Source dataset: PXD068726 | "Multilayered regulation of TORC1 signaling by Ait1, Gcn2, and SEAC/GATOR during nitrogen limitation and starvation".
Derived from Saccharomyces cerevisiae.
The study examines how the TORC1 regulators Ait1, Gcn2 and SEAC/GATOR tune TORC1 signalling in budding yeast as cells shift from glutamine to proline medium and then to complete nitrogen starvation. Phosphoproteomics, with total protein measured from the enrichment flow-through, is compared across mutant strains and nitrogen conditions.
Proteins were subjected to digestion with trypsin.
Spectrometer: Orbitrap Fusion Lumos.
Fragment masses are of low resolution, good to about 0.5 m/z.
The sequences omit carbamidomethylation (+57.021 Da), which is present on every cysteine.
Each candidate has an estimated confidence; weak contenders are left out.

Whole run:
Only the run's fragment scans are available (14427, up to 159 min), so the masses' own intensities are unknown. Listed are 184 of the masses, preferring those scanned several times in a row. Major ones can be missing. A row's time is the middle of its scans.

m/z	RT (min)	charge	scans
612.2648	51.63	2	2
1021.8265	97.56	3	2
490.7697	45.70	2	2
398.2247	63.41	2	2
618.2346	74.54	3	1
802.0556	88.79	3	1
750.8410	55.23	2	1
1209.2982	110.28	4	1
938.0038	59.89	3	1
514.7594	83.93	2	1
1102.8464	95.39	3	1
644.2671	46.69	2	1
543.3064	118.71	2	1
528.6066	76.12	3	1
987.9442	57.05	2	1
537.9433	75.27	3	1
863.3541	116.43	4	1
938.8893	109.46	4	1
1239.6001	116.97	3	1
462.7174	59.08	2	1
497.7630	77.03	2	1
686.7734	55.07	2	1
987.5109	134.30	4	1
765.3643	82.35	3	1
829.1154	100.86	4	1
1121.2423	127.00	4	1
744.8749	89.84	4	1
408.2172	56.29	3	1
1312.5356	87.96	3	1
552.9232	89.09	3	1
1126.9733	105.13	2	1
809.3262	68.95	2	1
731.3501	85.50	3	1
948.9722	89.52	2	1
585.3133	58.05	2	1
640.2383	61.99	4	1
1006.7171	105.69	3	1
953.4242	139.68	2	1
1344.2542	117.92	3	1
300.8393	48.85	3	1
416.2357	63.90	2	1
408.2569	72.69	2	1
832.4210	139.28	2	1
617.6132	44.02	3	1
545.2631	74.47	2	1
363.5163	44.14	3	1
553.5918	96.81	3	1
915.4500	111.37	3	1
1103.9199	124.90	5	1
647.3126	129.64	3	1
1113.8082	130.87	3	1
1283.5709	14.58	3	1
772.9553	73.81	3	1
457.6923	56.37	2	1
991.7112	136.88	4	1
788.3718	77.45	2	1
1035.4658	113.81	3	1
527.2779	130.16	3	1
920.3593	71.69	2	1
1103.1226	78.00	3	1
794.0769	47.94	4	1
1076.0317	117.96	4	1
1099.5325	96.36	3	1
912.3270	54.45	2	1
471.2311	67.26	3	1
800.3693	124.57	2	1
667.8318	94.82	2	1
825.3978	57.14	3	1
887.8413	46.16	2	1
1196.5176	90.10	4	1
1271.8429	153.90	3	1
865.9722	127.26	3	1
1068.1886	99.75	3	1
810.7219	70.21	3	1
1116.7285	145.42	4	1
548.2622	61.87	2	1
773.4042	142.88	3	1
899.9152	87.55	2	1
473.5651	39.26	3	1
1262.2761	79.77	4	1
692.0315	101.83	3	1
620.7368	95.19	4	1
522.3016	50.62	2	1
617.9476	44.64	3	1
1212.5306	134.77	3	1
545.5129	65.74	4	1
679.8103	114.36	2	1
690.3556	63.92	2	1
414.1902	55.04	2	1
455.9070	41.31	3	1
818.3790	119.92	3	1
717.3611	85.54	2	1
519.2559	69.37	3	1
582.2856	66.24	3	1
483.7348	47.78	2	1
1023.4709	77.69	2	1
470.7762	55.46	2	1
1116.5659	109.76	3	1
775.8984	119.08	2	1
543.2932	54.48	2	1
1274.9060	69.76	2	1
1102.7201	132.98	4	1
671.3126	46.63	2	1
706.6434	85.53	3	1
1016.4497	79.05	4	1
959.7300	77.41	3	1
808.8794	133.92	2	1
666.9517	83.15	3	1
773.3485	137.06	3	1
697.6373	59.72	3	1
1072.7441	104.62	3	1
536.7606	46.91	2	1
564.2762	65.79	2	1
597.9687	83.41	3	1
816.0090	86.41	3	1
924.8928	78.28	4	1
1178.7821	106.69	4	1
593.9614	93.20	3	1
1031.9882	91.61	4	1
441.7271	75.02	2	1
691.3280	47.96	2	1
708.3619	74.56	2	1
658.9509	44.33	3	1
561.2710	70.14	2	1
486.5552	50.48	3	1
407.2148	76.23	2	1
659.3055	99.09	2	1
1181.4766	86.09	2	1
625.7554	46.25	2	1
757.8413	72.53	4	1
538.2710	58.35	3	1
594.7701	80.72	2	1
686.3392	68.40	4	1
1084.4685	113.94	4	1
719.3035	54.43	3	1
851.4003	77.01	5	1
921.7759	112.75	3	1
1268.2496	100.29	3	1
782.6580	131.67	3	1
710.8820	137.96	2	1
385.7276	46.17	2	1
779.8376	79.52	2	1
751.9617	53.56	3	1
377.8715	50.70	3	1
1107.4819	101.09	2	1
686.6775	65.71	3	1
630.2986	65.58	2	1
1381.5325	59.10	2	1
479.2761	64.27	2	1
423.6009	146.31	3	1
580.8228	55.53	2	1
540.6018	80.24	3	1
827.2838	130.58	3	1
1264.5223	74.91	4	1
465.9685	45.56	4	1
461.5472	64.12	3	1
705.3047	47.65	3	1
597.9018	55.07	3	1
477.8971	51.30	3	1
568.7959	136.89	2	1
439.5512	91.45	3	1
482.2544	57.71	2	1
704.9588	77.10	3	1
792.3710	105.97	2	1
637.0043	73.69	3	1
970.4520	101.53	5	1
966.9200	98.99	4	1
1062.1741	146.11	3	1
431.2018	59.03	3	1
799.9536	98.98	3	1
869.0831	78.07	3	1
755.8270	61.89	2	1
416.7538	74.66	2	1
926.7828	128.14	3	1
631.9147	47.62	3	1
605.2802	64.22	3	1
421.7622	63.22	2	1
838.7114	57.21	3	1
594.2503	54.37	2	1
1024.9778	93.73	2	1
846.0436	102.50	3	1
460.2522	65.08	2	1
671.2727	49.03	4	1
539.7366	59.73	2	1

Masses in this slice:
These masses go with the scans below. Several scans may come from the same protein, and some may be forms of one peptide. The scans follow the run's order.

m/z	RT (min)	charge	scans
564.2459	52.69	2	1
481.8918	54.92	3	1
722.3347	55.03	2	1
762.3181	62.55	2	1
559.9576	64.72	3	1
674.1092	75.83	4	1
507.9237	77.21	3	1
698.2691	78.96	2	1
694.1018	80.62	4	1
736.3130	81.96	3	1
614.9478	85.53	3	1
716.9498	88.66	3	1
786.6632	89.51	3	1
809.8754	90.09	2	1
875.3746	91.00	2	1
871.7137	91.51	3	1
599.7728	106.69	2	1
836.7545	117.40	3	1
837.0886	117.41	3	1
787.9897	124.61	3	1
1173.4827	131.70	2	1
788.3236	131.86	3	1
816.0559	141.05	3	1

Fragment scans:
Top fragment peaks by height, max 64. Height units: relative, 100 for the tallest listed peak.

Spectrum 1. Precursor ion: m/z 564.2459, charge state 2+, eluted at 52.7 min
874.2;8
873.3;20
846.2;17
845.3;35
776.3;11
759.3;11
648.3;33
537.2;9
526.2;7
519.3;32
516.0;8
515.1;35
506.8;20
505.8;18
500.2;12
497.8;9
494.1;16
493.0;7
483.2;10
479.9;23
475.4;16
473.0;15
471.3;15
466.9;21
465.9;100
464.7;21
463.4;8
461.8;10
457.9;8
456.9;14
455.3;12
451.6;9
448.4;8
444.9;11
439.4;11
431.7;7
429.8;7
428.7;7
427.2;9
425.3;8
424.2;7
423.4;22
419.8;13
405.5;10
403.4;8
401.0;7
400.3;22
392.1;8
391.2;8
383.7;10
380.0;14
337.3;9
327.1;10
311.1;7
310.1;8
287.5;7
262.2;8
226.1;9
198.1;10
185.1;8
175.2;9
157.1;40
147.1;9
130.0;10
Peptide matches:
- ALS(+79.97)QEEQSR: 99%
Source protein: Bromodomain-containing factor 1 (BDF1, P35817)
Explained peaks: a2+ (157.1) | y1+ (175.2) | b2+ (185.1) | y2+ (262.2) | p-H3PO4++ (515.1) | y4+ (519.3) | y5+ (648.3) | y6-NH3+ (759.3) | y6+ (776.3) | y7-H3PO4+ (845.3) | y7-H3PO4+ 13C (846.2)

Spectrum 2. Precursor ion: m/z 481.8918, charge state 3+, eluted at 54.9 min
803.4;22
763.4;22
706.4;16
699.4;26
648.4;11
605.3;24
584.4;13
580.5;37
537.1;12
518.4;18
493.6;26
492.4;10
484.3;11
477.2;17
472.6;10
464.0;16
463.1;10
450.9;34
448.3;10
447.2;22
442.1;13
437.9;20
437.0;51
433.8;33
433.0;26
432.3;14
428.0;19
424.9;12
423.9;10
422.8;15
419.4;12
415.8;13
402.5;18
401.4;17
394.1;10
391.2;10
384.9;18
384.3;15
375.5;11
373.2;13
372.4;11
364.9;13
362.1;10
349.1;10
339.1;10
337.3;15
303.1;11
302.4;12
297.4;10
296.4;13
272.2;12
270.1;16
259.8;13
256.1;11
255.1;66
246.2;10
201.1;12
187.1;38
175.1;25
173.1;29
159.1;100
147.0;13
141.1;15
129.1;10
Peptide matches:
- DASSLS(+79.97)PTSAGSRK: 95%
Source protein: Bromodomain-containing factor 1 (BDF1, P35817)
Explained peaks: y1+ (147.0) | a2+ (159.1) | b2+ (187.1) | y5++ (259.8) | y9-H3PO4++ (437.0) | y4+ (447.2) | y12-H3PO4++ (580.5) | y6+ (605.3) | y7+ (706.4) | y8+ (803.4)

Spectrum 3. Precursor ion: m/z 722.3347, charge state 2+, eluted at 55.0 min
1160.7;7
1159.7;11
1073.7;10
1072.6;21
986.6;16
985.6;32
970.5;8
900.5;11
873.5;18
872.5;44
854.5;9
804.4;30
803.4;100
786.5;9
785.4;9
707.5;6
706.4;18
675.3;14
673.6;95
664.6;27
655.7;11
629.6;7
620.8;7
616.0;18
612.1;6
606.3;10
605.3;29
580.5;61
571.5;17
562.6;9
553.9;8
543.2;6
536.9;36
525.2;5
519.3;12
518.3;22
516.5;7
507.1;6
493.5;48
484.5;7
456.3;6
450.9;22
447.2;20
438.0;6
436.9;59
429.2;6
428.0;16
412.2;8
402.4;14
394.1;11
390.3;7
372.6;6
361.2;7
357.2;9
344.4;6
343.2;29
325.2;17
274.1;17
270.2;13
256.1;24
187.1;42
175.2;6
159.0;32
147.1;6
Same neutral mass as scan 2, in a different charge state and at about the same time. Shared peaks include that scan's b2+, y1+, y4+, y6+, y7+ and y8+.
Peptide matches:
- DASSLS(+79.97)PTSAGSRK: 99%
Source protein: Bromodomain-containing factor 1 (BDF1, P35817)
Explained peaks: y1+ (147.1) | a2+ (159.0) | b2+ (187.1) | b3-H2O+ (256.1) | b3+ (274.1) | b4-H2O+ (343.2) | b4+ (361.2) | y3+ (390.3) | y8++ (402.4) | y4-H2O+ (429.2) | y9-H3PO4++ (436.9) | y4+ (447.2) | b5-H2O+ (456.3) | y10-H3PO4++ (493.5) | y5+ (518.3) | y11-H3PO4++ (536.9) | b6-H3PO4+ (543.2) | y12-H3PO4++ (580.5) | y6+ (605.3) | y6+ 13C (606.3) | y13-H3PO4++ (616.0) | y12++ (629.6) | p-H3PO4++ (673.6) | y7+ (706.4) | y7+ 13C (707.5) | y8-H2O+ (785.4) | y8+ (803.4) | y8+ 13C (804.4) | y9-H3PO4+ (872.5) | y9-H3PO4+ 13C (873.5) | y9+ (970.5) | y10-H3PO4+ (985.6) | y10-H3PO4+ 13C (986.6) | y11-H3PO4+ (1072.6) | y11-H3PO4+ 13C (1073.7) | y12-H3PO4+ (1159.7) | y12-H3PO4+ 13C (1160.7)

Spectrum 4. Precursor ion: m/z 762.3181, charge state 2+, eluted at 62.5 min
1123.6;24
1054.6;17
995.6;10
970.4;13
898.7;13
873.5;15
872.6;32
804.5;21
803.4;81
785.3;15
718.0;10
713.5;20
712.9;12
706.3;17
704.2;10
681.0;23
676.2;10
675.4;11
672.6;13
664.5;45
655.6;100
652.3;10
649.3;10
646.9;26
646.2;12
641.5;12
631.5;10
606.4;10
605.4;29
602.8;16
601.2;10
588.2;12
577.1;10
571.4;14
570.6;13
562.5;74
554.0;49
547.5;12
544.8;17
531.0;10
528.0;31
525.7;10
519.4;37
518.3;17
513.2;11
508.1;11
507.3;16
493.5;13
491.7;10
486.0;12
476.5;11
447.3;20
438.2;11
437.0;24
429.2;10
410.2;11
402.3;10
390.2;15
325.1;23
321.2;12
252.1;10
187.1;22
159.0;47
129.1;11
Relative to scan 3, the neutral mass is about 79.97 Da heavier. Recurring here: scan 3's y3+, y4+, y5+, y6+, y7+, y8+, y8++ and y9+.
Peptide matches:
- DAS(+79.97)SLS(+79.97)PTSAGSRK: 60%
- DASS(+79.97)LS(+79.97)PTSAGSRK: 35%
Source protein: Bromodomain-containing factor 1 (BDF1, P35817)
Explained peaks (top candidate): y1-H2O+ (129.1) | a2+ (159.0) | b2+ (187.1) | y3+ (390.2) | y8++ (402.3) | y4-H2O+ (429.2) | y4+ (447.3) | y5+ (518.3) | y6+ (605.4) | y6+ 13C (606.4) | y7+ (706.3) | p-H3PO4++ (713.5) | y8+ (803.4) | y8+ 13C (804.5) | y9+ (970.4)

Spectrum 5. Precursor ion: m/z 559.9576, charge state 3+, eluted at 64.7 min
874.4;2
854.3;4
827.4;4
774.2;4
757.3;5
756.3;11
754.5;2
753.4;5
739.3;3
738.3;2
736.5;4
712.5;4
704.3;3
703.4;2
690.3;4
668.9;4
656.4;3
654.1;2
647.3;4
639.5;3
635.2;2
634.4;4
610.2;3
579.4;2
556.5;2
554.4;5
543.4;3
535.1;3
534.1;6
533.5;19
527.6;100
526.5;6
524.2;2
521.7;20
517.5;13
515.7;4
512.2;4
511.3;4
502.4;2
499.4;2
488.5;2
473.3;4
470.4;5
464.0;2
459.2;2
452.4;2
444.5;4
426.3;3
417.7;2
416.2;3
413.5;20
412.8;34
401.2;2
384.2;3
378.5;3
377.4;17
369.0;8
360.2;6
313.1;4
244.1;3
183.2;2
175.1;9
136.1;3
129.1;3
Peptide matches:
- RSS(+79.97)AQEDAPIVIRR: 95%
- RS(+79.97)SAQEDAPIVIRR: 5%
Source protein: Bromodomain-containing factor 1 (BDF1, P35817)
Explained peaks (top candidate): a1+ (129.1) | y1+ (175.1) | b2+ (244.1) | y6++ (377.4) | b4-H3PO4+ (384.2) | y7++ (412.8) | y3+ (444.5) | y8++ (470.4) | p-H3PO4+++ (527.6) | y4+ (543.4) | b5+ (610.2) | y11++ (634.4) | y5+ (656.4) | b13-H3PO4++ (703.4) | b6+ (739.3) | y6+ (753.4) | y6+ 13C (754.5) | b7-H3PO4+ (756.3) | b7-H3PO4+ 13C (757.3) | b8-H3PO4+ (827.4) | b7+ (854.3)

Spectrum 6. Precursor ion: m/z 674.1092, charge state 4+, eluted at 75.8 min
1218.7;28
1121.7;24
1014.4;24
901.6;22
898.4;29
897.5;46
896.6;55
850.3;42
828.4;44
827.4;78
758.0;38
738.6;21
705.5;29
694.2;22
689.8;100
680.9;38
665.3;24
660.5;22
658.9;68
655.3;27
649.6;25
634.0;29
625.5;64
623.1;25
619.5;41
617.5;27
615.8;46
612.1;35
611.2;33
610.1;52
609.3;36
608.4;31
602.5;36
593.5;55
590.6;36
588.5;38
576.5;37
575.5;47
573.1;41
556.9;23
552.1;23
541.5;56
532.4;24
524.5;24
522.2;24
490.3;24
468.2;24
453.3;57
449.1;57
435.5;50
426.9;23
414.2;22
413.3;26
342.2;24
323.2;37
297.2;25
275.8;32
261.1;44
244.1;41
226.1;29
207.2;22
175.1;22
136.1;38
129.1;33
Peptide matches:
- RAPKPPSYPSPAQPPKS(+79.97)PLLNNTR: 99%
Source protein: BEM1-interacting protein 2 (BOI2, P39969)
Explained peaks: a1+ (129.1) | imm. Y (136.1) | y1+ (175.1) | b5++ (275.8) | a3+ (297.2) | b4+ (453.3) | b10++ (541.5) | y5+ (617.5) | b17+++ or b18-H3PO4+++ (623.1) | b12++ (625.5) | y11++ (658.9) | b19-H3PO4+++ (660.5) | b13++ (689.8) | y7+ (827.4) | y7+ 13C (828.4) | y15++ or b16++ (850.3) | y10-H3PO4+ (1121.7) | y11-H3PO4+ (1218.7)

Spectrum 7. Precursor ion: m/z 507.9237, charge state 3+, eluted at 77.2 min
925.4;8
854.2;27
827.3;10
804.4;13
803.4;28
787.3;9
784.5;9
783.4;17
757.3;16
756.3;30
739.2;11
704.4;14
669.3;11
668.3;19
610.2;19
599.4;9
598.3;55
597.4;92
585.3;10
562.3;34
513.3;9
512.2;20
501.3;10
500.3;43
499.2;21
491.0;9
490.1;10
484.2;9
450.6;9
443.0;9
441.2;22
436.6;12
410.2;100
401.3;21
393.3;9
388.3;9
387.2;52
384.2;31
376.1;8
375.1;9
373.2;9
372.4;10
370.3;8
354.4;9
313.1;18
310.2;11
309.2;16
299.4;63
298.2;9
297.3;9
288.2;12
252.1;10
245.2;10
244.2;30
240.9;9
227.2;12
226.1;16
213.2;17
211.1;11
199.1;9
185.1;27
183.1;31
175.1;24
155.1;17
Relative to scan 5, the neutral mass is about 156.10 Da lighter. Recurring here: scan 5's b5+, b6+, b7+ and y1+. Moved by the same mass, divided by the ion's charge: scan 5's y3+ to 288.2 (y2+ here), y4+ to 387.2 (y3+ here), y5+ to 500.3 (y4+ here), y6+ to 597.4 (y5+ here), y6++ to 299.4 (y5++ here).
Peptide matches:
- RSS(+79.97)AQEDAPIVIR: 55%
- RS(+79.97)SAQEDAPIVIR: 40%
Source protein: Bromodomain-containing factor 1 (BDF1, P35817)
Explained peaks (top candidate): y1+ (175.1) | b2-H2O+ (226.1) | y2+ (288.2) | y5++ (299.4) | b3-H3PO4+ (313.1) | b6++ (370.3) | b4-H3PO4+ (384.2) | y3+ (387.2) | y3+ 13C (388.3) | y4+ (500.3) | y4+ 13C (501.3) | y5+ (597.4) | b5+ (610.2) | y6+ (668.3) | b6+ (739.2) | b7-H3PO4+ (756.3) | b7-H3PO4+ 13C (757.3) | y7+ (783.4) | y7+ 13C (784.5) | b8-H3PO4+ (827.3) | b7+ (854.2)

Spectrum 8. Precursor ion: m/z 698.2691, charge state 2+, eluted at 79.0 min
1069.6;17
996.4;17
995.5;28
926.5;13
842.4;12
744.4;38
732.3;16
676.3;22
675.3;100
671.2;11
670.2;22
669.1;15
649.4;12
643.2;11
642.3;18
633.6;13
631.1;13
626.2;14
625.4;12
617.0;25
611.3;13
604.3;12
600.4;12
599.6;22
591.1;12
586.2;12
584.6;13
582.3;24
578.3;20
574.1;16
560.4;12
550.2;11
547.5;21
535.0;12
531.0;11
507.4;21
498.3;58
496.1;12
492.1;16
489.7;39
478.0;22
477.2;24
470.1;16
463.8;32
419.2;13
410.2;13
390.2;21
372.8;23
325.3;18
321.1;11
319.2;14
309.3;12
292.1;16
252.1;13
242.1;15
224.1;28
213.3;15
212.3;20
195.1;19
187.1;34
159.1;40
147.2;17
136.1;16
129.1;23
Peptide matches:
- DAS(+79.97)SLS(+79.97)PTSAGSR: 60%
- DASS(+79.97)LS(+79.97)PTSAGSR: 35%
Source protein: Bromodomain-containing factor 1 (BDF1, P35817)
Explained peaks (top candidate): a2+ (159.1) | b2+ (187.1) | y3+ (319.2) | y4+ (390.2) | y5+ (477.2) | y6+ (578.3) | p-H3PO4++ (649.4) | y7+ (675.3) | y7+ 13C (676.3) | y8-H3PO4+ (744.4) | y8+ (842.4)

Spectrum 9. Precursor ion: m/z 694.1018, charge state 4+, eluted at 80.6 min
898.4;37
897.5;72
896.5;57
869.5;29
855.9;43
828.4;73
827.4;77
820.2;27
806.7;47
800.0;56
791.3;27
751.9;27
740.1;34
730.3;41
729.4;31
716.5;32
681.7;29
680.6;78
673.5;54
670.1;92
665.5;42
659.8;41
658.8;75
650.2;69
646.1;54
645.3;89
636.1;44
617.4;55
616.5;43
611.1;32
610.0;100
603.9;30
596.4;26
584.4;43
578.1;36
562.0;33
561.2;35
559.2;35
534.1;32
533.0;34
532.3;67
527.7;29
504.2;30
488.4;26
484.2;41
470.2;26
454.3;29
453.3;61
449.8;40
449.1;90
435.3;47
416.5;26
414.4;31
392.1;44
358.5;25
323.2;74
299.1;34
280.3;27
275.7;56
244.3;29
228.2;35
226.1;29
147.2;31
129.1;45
Compared with scan 6, this peptide measures about 79.97 Da heavier. Recurring here: that scan's b4+, b5++, y5+ and y7+. Moved by the same mass, divided by the ion's charge: scan 6's b12++ to 665.5, b13++ to 729.4.
Peptide matches:
- RAPKPPSYPS(+79.97)PAQPPKS(+79.97)PLLNNTR: 90%
- RAPKPPS(+79.97)YPSPAQPPKS(+79.97)PLLNNTR: 10%
Source protein: BEM1-interacting protein 2 (BOI2, P39969)
Explained peaks (top candidate): a1+ (129.1) | b2+ (228.2) | b5++ (275.7) | b4+ (453.3) | y4+ (504.2) | b12-H3PO4++ (616.5) | y5+ (617.4) | b12++ (665.5) | b13-H3PO4++ or y17+++ (680.6) | b13++ (729.4) | y7+ (827.4) | a8+ (869.5) | y8-H3PO4+ (896.5) | b8+ (897.5) | b8+ 13C (898.4)

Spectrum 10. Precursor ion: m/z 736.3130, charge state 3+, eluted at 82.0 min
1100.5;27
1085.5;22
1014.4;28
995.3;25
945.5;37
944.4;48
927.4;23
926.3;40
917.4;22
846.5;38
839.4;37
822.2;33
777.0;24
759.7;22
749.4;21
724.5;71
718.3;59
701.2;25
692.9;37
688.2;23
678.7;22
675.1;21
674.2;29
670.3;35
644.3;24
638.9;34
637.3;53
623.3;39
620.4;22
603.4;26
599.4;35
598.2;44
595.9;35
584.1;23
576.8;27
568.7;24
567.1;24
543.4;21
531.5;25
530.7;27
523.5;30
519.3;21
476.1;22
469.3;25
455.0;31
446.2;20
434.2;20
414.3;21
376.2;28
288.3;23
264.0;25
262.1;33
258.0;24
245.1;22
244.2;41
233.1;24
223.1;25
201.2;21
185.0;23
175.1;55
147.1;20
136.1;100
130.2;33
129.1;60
Peptide matches:
- RTS(+79.97)YIDQYSSSDSNFNSR: 80%
- RT(+79.97)SYIDQYSSSDSNFNSR: 15%
Source protein: BEM1-interacting protein 2 (BOI2, P39969)
Explained peaks (top candidate): a1+ (129.1) | imm. Y (136.1) | y1+ (175.1) | b2+ (258.0) | y2+ (262.1) | y3+ (376.2) | y4+ (523.5) | b9++ (598.2) | b5-H3PO4+ (603.4) | y5+ (637.3) | b5+ (701.2) | b6-H3PO4+ (718.3) | y6+ (724.5) | b13-H2O++ (777.0) | y7+ (839.4) | b7-H3PO4+ (846.5) | y8+ (926.3) | b7+ (944.4) | b7+ 13C (945.5) | y10+ (1100.5)

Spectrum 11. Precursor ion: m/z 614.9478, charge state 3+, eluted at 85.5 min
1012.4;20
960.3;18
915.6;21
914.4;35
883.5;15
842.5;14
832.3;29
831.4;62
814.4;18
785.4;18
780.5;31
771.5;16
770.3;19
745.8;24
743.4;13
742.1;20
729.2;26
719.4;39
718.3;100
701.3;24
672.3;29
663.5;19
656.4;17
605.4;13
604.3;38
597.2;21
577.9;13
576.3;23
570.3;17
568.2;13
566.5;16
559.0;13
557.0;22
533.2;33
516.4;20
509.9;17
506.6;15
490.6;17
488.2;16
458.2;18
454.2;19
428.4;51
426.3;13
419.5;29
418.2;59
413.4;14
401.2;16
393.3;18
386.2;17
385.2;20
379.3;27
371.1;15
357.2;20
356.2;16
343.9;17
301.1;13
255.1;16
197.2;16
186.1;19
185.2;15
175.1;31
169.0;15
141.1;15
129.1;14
Peptide matches:
- ANS(+79.97)FRNIELNADNER: 99%
Source protein: Vacuolar amino acid transporter 1 (AVT1, P47082)
Explained peaks: y1+ (175.1) | b2+ (186.1) | b3-H3PO4+ (255.1) | b7-H3PO4++ (393.3) | y3-NH3+ (401.2) | y3+ (418.2) | b8++ (506.6) | y4+ (533.2) | y5+ (604.3) | y5+ 13C (605.4) | y11++ or b6-H3PO4+ (672.3) | y6-NH3+ (701.3) | y6+ (718.3) | y6+ 13C (719.4) | y12++ (745.8) | b6+ (770.3) | y13-H3PO4++ (780.5) | b7-H3PO4+ (785.4) | y7-NH3+ (814.4) | y7+ (831.4) | y7+ 13C (832.3) | b7+ (883.5) | b8-H3PO4+ (914.4) | b8-H3PO4+ 13C (915.6) | y8+ (960.3) | b8+ (1012.4)

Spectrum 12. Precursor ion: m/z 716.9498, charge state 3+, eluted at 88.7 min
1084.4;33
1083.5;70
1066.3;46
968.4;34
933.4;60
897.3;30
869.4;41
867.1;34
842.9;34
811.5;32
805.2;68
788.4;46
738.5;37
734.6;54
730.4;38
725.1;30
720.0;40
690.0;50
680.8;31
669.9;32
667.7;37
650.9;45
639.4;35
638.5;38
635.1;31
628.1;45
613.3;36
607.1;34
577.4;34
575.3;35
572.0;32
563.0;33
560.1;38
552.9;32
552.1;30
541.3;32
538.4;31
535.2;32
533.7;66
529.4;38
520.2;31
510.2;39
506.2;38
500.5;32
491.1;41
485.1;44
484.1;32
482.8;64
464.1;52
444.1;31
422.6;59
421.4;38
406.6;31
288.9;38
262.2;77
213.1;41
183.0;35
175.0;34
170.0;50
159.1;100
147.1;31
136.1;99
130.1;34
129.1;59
Peptide matches:
- WADRPNLDDYDS(+79.97)DEDSR: 98%
Source protein: Bromodomain-containing factor 1 (BDF1, P35817)
Explained peaks: imm. Y (136.1) | imm. W (159.1) | y1+ (175.0) | y2+ (262.2) | y4+ (506.2) | y8++ (533.7) | y6+ (788.4) | b8+ (968.4) | y8+ (1066.3) | b9+ (1083.5) | b9+ 13C (1084.4)

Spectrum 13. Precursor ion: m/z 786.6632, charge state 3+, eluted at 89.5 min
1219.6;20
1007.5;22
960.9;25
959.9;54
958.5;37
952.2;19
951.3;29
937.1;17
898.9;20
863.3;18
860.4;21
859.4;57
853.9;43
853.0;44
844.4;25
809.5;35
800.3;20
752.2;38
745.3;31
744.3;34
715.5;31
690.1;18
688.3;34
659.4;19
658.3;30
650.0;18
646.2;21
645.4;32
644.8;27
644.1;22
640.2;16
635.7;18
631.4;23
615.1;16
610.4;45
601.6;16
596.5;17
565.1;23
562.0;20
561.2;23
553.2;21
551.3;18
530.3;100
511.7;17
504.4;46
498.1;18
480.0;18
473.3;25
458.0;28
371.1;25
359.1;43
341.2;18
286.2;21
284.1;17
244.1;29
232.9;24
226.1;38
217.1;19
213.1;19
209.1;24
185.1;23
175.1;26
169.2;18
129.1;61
Peptide matches:
- DKDVSDTLS(+79.97)PDFDSKGS(+79.97)ATGR: 60%
- DKDVSDTLS(+79.97)PDFDSKGSAT(+79.97)GR: 25%
- DKDVS(+79.97)DTLSPDFDSKGS(+79.97)ATGR: 5%
Source protein: BEM1-interacting protein 2 (BOI2, P39969)
Explained peaks (top candidate): y1+ (175.1) | b2-H2O+ (226.1) | b2+ (244.1) | y5++ (286.2) | b3+ (359.1) | y5-H3PO4+ (473.3) | y10-H3PO4++ (504.4) | y6-H3PO4+ (530.3) | y10++ or y5-H2O+ (553.2) | y7-H3PO4+ (658.3) | b7-NH3+ (744.3) | y17++ or y18-H3PO4++ (951.3) | y9+ (958.5) | y10-H3PO4+ (1007.5)

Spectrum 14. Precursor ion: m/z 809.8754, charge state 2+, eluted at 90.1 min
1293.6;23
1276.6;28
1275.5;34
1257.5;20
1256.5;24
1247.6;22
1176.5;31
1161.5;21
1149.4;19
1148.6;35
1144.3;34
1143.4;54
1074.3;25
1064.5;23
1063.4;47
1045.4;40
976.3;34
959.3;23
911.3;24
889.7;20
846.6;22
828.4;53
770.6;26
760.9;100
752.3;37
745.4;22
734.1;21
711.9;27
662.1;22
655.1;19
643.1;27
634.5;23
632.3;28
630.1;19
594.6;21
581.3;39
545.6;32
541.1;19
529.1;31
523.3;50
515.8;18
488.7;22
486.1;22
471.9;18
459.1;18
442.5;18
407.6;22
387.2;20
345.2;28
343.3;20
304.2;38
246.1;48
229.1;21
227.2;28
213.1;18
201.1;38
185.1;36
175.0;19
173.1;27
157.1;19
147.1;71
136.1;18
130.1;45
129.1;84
Peptide matches:
- RFT(+79.97)NNDMDSIVVK: 99%
Source protein: Vacuolar amino acid transporter 1 (AVT1, P47082)
Explained peaks: a1+ or y1-H2O+ (129.1) | y1+ (147.1) | y2-NH3+ (229.1) | y2+ (246.1) | b2+ (304.2) | y3+ (345.2) | b3-H3PO4+ (387.2) | b8-H3PO4++ (488.7) | y5+ (545.6) | b9++ or b4-H2O+ (581.3) | p-H3PO4++ (760.9) | b6+ (828.4) | b7+ (959.3) | b8-H3PO4+ (976.3) | b9-H3PO4+ (1063.4) | b9-H3PO4+ 13C (1064.5) | b8+ (1074.3) | b9-H2O+ (1143.4) | b9-H2O+ 13C (1144.3) | b9+ (1161.5) | b10-H3PO4+ (1176.5) | b10-H2O+ (1256.5) | b11-H3PO4+ (1275.5) | b11-H3PO4+ 13C (1276.6)

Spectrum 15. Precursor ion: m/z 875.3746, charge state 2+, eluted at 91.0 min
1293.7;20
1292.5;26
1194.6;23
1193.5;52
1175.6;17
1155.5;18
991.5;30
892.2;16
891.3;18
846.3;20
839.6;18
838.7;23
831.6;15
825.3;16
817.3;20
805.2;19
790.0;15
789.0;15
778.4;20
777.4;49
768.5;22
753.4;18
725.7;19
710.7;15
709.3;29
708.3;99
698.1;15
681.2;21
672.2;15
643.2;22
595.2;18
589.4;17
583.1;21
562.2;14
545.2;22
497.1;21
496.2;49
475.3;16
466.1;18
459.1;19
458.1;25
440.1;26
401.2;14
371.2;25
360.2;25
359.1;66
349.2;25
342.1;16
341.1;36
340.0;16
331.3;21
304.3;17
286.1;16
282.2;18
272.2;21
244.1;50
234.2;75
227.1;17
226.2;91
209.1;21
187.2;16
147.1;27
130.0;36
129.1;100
Peptide matches:
- DKDVSDTLS(+79.97)PDFDSK picked at isotope +1: 90%
- DKDVSDT(+79.97)LSPDFDSK picked at isotope +1: 10%
Source protein: BEM1-interacting protein 2 (BOI2, P39969)
Explained peaks (top candidate): y1-H2O+ (129.1) | y1+ (147.1) | b2-H2O+ (226.2) | y2+ (234.2) | b2+ (244.1) | b3-H2O+ (341.1) | y3+ (349.2) | b3+ (359.1) | b4-H2O+ (440.1) | b4+ (458.1) | y4+ (496.2) | y4+ 13C (497.1) | b5+ or y9++ (545.2) | b6-NH3+ (643.2) | y6+ (708.3) | y6+ 13C (709.3) | y13++ (753.4) | y14-H3PO4++ (768.5) | y7-H3PO4+ (777.4) | y7-H3PO4+ 13C (778.4) | y14++ (817.3) | a8+ (846.3) | y9-H3PO4+ (991.5) | b11-H3PO4+ (1155.5) | y11-H3PO4+ (1193.5) | y11-H3PO4+ 13C (1194.6) | y12-H3PO4+ (1292.5) | y12-H3PO4+ 13C (1293.7)

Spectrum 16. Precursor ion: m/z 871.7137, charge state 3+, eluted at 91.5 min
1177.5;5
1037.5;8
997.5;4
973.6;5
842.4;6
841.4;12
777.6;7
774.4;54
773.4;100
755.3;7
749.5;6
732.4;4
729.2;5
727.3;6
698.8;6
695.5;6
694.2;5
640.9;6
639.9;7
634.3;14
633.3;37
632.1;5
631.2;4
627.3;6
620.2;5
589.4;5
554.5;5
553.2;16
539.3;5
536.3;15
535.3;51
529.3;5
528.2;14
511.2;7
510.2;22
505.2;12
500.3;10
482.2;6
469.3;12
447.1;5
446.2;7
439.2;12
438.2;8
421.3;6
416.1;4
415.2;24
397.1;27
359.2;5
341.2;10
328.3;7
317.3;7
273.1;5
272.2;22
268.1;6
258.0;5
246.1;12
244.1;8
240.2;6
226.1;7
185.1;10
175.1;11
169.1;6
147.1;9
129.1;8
Peptide matches: not identified

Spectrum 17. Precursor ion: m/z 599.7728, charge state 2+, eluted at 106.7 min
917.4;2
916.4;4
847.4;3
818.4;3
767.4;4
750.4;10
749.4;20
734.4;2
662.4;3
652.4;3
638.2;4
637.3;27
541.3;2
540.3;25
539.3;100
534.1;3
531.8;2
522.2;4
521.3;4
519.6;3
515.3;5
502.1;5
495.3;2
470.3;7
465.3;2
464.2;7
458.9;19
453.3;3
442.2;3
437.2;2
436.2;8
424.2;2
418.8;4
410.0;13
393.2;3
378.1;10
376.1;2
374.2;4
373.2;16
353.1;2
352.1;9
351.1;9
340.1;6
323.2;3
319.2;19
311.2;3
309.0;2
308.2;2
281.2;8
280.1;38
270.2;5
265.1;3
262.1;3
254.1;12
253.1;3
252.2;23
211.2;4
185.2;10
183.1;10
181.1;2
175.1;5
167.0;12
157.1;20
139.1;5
Peptide matches:
- ALS(+79.97)PIPS(+79.97)PTR: 90%
- ALS(+79.97)PIPSPT(+79.97)R: 10%
Source protein: BEM1-interacting protein 2 (BOI2, P39969)
Explained peaks (top candidate): a2+ or y1-H2O+ (157.1) | b2-H2O+ (167.0) | y1+ (175.1) | b2+ (185.2) | b3-H3PO4+ (254.1) | y5++ (319.2) | b4-H3PO4+ (351.1) | b3+ (352.1) | b3+ 13C (353.1) | y3+ (373.2) | y3+ 13C (374.2) | y7++ (424.2) | y4-H3PO4+ (442.2) | y8-H3PO4++ (458.9) | b5-H3PO4+ (464.2) | b5-H3PO4+ 13C (465.3) | y9-H3PO4++ (515.3) | y5-H3PO4+ (539.3) | y5+ (637.3) | y5+ 13C (638.2) | y6-H3PO4+ (652.4) | y7-H3PO4+ (749.4) | y6+ (750.4) | y7+ (847.4) | y8-H3PO4+ (916.4) | y8-H3PO4+ 13C (917.4)

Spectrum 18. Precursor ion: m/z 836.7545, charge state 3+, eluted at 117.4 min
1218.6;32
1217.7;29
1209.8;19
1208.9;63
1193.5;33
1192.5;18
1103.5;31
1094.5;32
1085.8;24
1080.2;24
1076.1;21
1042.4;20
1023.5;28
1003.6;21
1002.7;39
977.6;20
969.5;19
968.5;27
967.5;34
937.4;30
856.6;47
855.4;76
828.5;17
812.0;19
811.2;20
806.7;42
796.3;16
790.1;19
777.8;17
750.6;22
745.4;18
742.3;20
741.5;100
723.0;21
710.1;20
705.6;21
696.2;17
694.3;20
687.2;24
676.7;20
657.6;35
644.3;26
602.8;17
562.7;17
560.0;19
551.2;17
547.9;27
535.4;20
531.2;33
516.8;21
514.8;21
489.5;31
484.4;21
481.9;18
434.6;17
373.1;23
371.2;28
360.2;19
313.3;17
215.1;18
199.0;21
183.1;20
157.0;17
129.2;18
Peptide matches:
- S(+79.97)NSTSPRPSVVVNTFNPINIER: 60%
- SNSTSPRPS(+79.97)VVVNTFNPINIER: 10%
- SNSTS(+79.97)PRPSVVVNTFNPINIER: 10%
- SNS(+79.97)TSPRPSVVVNTFNPINIER: 5%
Source protein: Phosphopantothenoylcysteine decarboxylase subunit VHS3 (VHS3, Q08438)
Explained peaks (top candidate): y1-H2O+ (157.0) | y6++ (371.2) | y4+ (531.2) | b11-H3PO4++ (547.9) | y5+ (644.3) | b13-H2O++ (694.3) | y6+ (741.5) | y7+ (855.4) | y7+ 13C (856.6) | y8+ (1002.7) | y8+ 13C (1003.6) | y9+ (1103.5) | b11+ (1192.5) | b12-H3PO4+ (1193.5) | y10+ (1217.7)

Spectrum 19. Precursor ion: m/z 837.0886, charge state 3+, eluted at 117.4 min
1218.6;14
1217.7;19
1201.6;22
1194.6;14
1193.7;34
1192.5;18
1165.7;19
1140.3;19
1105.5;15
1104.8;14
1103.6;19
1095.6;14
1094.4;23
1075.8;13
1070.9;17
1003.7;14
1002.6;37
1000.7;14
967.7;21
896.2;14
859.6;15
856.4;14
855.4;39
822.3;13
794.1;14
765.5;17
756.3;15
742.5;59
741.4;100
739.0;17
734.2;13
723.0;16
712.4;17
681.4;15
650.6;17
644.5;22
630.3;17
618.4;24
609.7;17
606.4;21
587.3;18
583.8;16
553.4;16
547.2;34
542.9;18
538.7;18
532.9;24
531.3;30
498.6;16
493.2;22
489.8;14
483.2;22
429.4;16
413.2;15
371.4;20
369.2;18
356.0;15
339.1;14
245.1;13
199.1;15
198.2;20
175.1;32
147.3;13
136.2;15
Peptide matches:
- S(+79.97)NSTSPRPSVVVNTFNPINIER picked at isotope +1: 70%
- SNS(+79.97)TSPRPSVVVNTFNPINIER picked at isotope +1: 20%
- SNSTS(+79.97)PRPSVVVNTFNPINIER picked at isotope +1: 5%
Source protein: Phosphopantothenoylcysteine decarboxylase subunit VHS3 (VHS3, Q08438)
Explained peaks (top candidate): y1+ (175.1) | b3+ (369.2) | y6++ (371.4) | y4+ (531.3) | b10++ (547.2) | y5+ (644.5) | b7-H3PO4+ (712.4) | y6+ (741.4) | y6+ 13C (742.5) | y7+ (855.4) | y7+ 13C (856.4) | y8+ (1002.6) | y8+ 13C (1003.7) | y19++ (1070.9) | y9+ (1103.6) | b11+ (1192.5) | b12-H3PO4+ (1193.7) | b12-H3PO4+ 13C (1194.6) | y10+ (1217.7) | y10+ 13C (1218.6)

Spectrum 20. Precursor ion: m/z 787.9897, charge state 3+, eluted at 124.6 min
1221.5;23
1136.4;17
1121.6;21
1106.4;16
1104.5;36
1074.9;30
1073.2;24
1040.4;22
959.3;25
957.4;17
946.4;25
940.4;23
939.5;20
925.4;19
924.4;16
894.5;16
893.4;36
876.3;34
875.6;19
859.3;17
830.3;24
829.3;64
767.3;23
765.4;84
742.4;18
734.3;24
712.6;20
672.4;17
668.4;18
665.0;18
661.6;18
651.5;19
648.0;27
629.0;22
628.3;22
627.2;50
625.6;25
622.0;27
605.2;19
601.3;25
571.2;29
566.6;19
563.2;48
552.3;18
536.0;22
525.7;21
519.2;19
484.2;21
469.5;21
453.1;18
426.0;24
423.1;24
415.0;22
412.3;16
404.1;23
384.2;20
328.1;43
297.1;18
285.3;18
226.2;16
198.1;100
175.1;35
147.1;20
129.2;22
Peptide matches:
- GSAFS(+79.97)PDDSVSQFQSDGFM(+15.99)TR: 35%
- GSAFSPDDSVS(+79.97)QFQSDGFM(+15.99)TR: 25%
- GSAFSPDDS(+79.97)VSQFQSDGFM(+15.99)TR: 20%
- GS(+79.97)AFSPDDSVSQFQSDGFM(+15.99)TR: 5%
Source protein: Vacuolar amino acid transporter 1 (AVT1, P47082)
Explained peaks (top candidate): y1+ (175.1) | b3-H2O+ (198.1) | y3+ (423.1) | b6+ or y5+ (627.2) | y6+ (742.4) | b14++ (767.3) | y7+ (829.3) | y7+ 13C (830.3) | b16-H2O++ or y15-H2O++ (859.3) | y8+ (957.4) | y9+ (1104.5)

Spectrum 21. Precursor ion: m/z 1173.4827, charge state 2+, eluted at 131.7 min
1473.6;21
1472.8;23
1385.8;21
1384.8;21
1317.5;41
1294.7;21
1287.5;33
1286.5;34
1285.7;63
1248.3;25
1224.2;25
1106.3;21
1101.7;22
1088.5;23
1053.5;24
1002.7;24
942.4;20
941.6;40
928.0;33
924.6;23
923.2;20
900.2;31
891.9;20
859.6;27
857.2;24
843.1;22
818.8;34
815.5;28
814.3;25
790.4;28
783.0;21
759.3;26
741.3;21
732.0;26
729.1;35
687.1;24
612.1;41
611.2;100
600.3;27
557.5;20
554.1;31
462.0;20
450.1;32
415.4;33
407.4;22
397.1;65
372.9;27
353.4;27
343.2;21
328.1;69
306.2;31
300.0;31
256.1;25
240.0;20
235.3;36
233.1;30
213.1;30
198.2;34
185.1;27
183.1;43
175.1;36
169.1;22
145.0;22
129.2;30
Peptide matches:
- GSAFS(+79.97)PDDSVSQFQSDGFMTR: 45%
- GSAFSPDDSVS(+79.97)QFQSDGFMTR: 30%
- GSAFSPDDS(+79.97)VSQFQSDGFMTR: 10%
Source protein: Vacuolar amino acid transporter 1 (AVT1, P47082)
Explained peaks (top candidate): b2+ (145.0) | y1+ (175.1) | b3-H2O+ (198.2) | y3+ (407.4) | y4+ (554.1) | y5+ (611.2) | y5+ 13C (612.1) | b8-H3PO4+ (759.3) | b8+ (857.2) | y8+ (941.6) | y9+ (1088.5) | y19++ (1101.7)

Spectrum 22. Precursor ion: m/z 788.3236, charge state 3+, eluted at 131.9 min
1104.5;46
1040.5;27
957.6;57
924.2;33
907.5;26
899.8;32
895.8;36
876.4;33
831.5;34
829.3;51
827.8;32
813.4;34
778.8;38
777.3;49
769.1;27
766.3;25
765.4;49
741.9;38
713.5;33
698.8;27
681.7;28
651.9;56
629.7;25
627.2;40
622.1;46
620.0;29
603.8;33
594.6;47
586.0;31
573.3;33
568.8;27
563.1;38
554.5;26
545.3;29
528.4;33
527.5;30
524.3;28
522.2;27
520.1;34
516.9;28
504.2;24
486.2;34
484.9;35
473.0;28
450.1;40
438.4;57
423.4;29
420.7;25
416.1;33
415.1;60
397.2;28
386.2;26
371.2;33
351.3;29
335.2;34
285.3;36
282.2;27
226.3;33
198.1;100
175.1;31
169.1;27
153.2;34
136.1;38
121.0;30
Peptide matches:
- GSAFSPDDS(+79.97)VSQFQSDGFM(+15.99)TR picked at isotope +1: 50%
- GSAFSPDDSVS(+79.97)QFQSDGFM(+15.99)TR picked at isotope +1: 25%
- GSAFS(+79.97)PDDSVSQFQSDGFM(+15.99)TR picked at isotope +1: 20%
Source protein: Vacuolar amino acid transporter 1 (AVT1, P47082)
Explained peaks (top candidate): y1+ (175.1) | b3-H2O+ (198.1) | b10-H3PO4++ or b9++ (473.0) | b11-H3PO4++ (516.9) | b10++ (522.2) | y5+ (627.2) | b12++ (629.7) | b8+ (777.3) | y7+ (829.3) | y9+ (1104.5)

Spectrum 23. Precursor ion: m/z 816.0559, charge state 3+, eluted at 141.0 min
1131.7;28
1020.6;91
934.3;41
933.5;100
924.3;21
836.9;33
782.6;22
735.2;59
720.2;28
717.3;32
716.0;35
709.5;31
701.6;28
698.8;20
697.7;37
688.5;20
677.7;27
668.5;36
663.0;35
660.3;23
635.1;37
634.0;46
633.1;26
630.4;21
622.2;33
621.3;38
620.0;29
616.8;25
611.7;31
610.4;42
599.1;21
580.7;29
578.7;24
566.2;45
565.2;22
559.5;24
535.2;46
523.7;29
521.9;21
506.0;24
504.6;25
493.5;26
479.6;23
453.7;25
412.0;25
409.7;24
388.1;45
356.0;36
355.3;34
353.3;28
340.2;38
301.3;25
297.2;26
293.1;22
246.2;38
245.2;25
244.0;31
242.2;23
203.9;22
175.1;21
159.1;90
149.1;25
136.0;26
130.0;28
Peptide matches:
- TSPS(+79.97)PAQLYSWQSPTLSFSGPK: 40%
- TS(+79.97)PSPAQLYSWQSPTLSFSGPK: 25%
- TSPSPAQLYS(+79.97)WQSPTLSFSGPK: 15%
- TSPSPAQLY(+79.97)SWQSPTLSFSGPK: 5%
Source protein: BEM1-interacting protein 2 (BOI2, P39969)
Explained peaks (top candidate): y1-NH3+ (130.0) | imm. Y (136.0) | imm. W (159.1) | y2+ (244.0) | y3+ (301.3) | y4+ (388.1) | y5+ (535.2) | b6+ (621.3) | y7+ (735.2) | y9+ (933.5) | y9+ 13C (934.3) | y10+ (1020.6)

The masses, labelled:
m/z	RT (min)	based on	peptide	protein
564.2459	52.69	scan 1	ALS(+79.97)QEEQSR	BDF1
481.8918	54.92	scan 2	DASSLS(+79.97)PTSAGSRK	BDF1
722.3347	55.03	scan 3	DASSLS(+79.97)PTSAGSRK	BDF1
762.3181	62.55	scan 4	DAS(+79.97)SLS(+79.97)PTSAGSRK (site uncertain)	BDF1
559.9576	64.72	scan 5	RSS(+79.97)AQEDAPIVIRR (site uncertain)	BDF1
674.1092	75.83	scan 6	RAPKPPSYPSPAQPPKS(+79.97)PLLNNTR	BOI2
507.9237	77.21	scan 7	RSS(+79.97)AQEDAPIVIR (site uncertain)	BDF1
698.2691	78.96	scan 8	DAS(+79.97)SLS(+79.97)PTSAGSR (site uncertain)	BDF1
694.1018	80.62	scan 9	RAPKPPSYPS(+79.97)PAQPPKS(+79.97)PLLNNTR (site uncertain)	BOI2
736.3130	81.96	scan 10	RTS(+79.97)YIDQYSSSDSNFNSR (site uncertain)	BOI2
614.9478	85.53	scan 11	ANS(+79.97)FRNIELNADNER	AVT1
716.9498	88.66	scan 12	WADRPNLDDYDS(+79.97)DEDSR	BDF1
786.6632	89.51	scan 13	DKDVSDTLS(+79.97)PDFDSKGS(+79.97)ATGR (site uncertain)	BOI2
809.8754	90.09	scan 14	RFT(+79.97)NNDMDSIVVK	AVT1
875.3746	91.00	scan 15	DKDVSDTLS(+79.97)PDFDSK picked at isotope +1 (site uncertain)	BOI2
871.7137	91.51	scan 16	not assigned	-
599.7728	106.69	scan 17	ALS(+79.97)PIPS(+79.97)PTR (site uncertain)	BOI2
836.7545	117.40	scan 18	S(+79.97)NSTSPRPSVVVNTFNPINIER (site uncertain)	VHS3
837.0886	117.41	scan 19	S(+79.97)NSTSPRPSVVVNTFNPINIER picked at isotope +1 (site uncertain)	VHS3
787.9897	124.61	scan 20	GSAFS(+79.97)PDDSVSQFQSDGFM(+15.99)TR (site uncertain)	AVT1
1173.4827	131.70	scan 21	GSAFS(+79.97)PDDSVSQFQSDGFMTR (site uncertain)	AVT1
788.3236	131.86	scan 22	GSAFSPDDS(+79.97)VSQFQSDGFM(+15.99)TR picked at isotope +1 (site uncertain)	AVT1
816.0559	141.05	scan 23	TSPS(+79.97)PAQLYSWQSPTLSFSGPK (site uncertain)	BOI2

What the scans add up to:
- Scans 1, 2, 3, 4, 5, 7, 8 and 12: 6 peptides of Bromodomain-containing factor 1 (BDF1, P35817). These scans cover residues 268-281, 418-434, 610-623 and 628-636 of its 686 residues.
- Scans 6, 9, 10, 13, 15, 17 and 23: 6 peptides of BEM1-interacting protein 2 (BOI2, P39969). These scans cover residues 20-40, 441-504 and 517-526 of its 1040 residues.
- Scans 11, 14, 20, 21 and 22: 3 peptides of Vacuolar amino acid transporter 1 (AVT1, P47082). These scans cover residues 27-47, 75-89 and 179-191 of its 602 residues.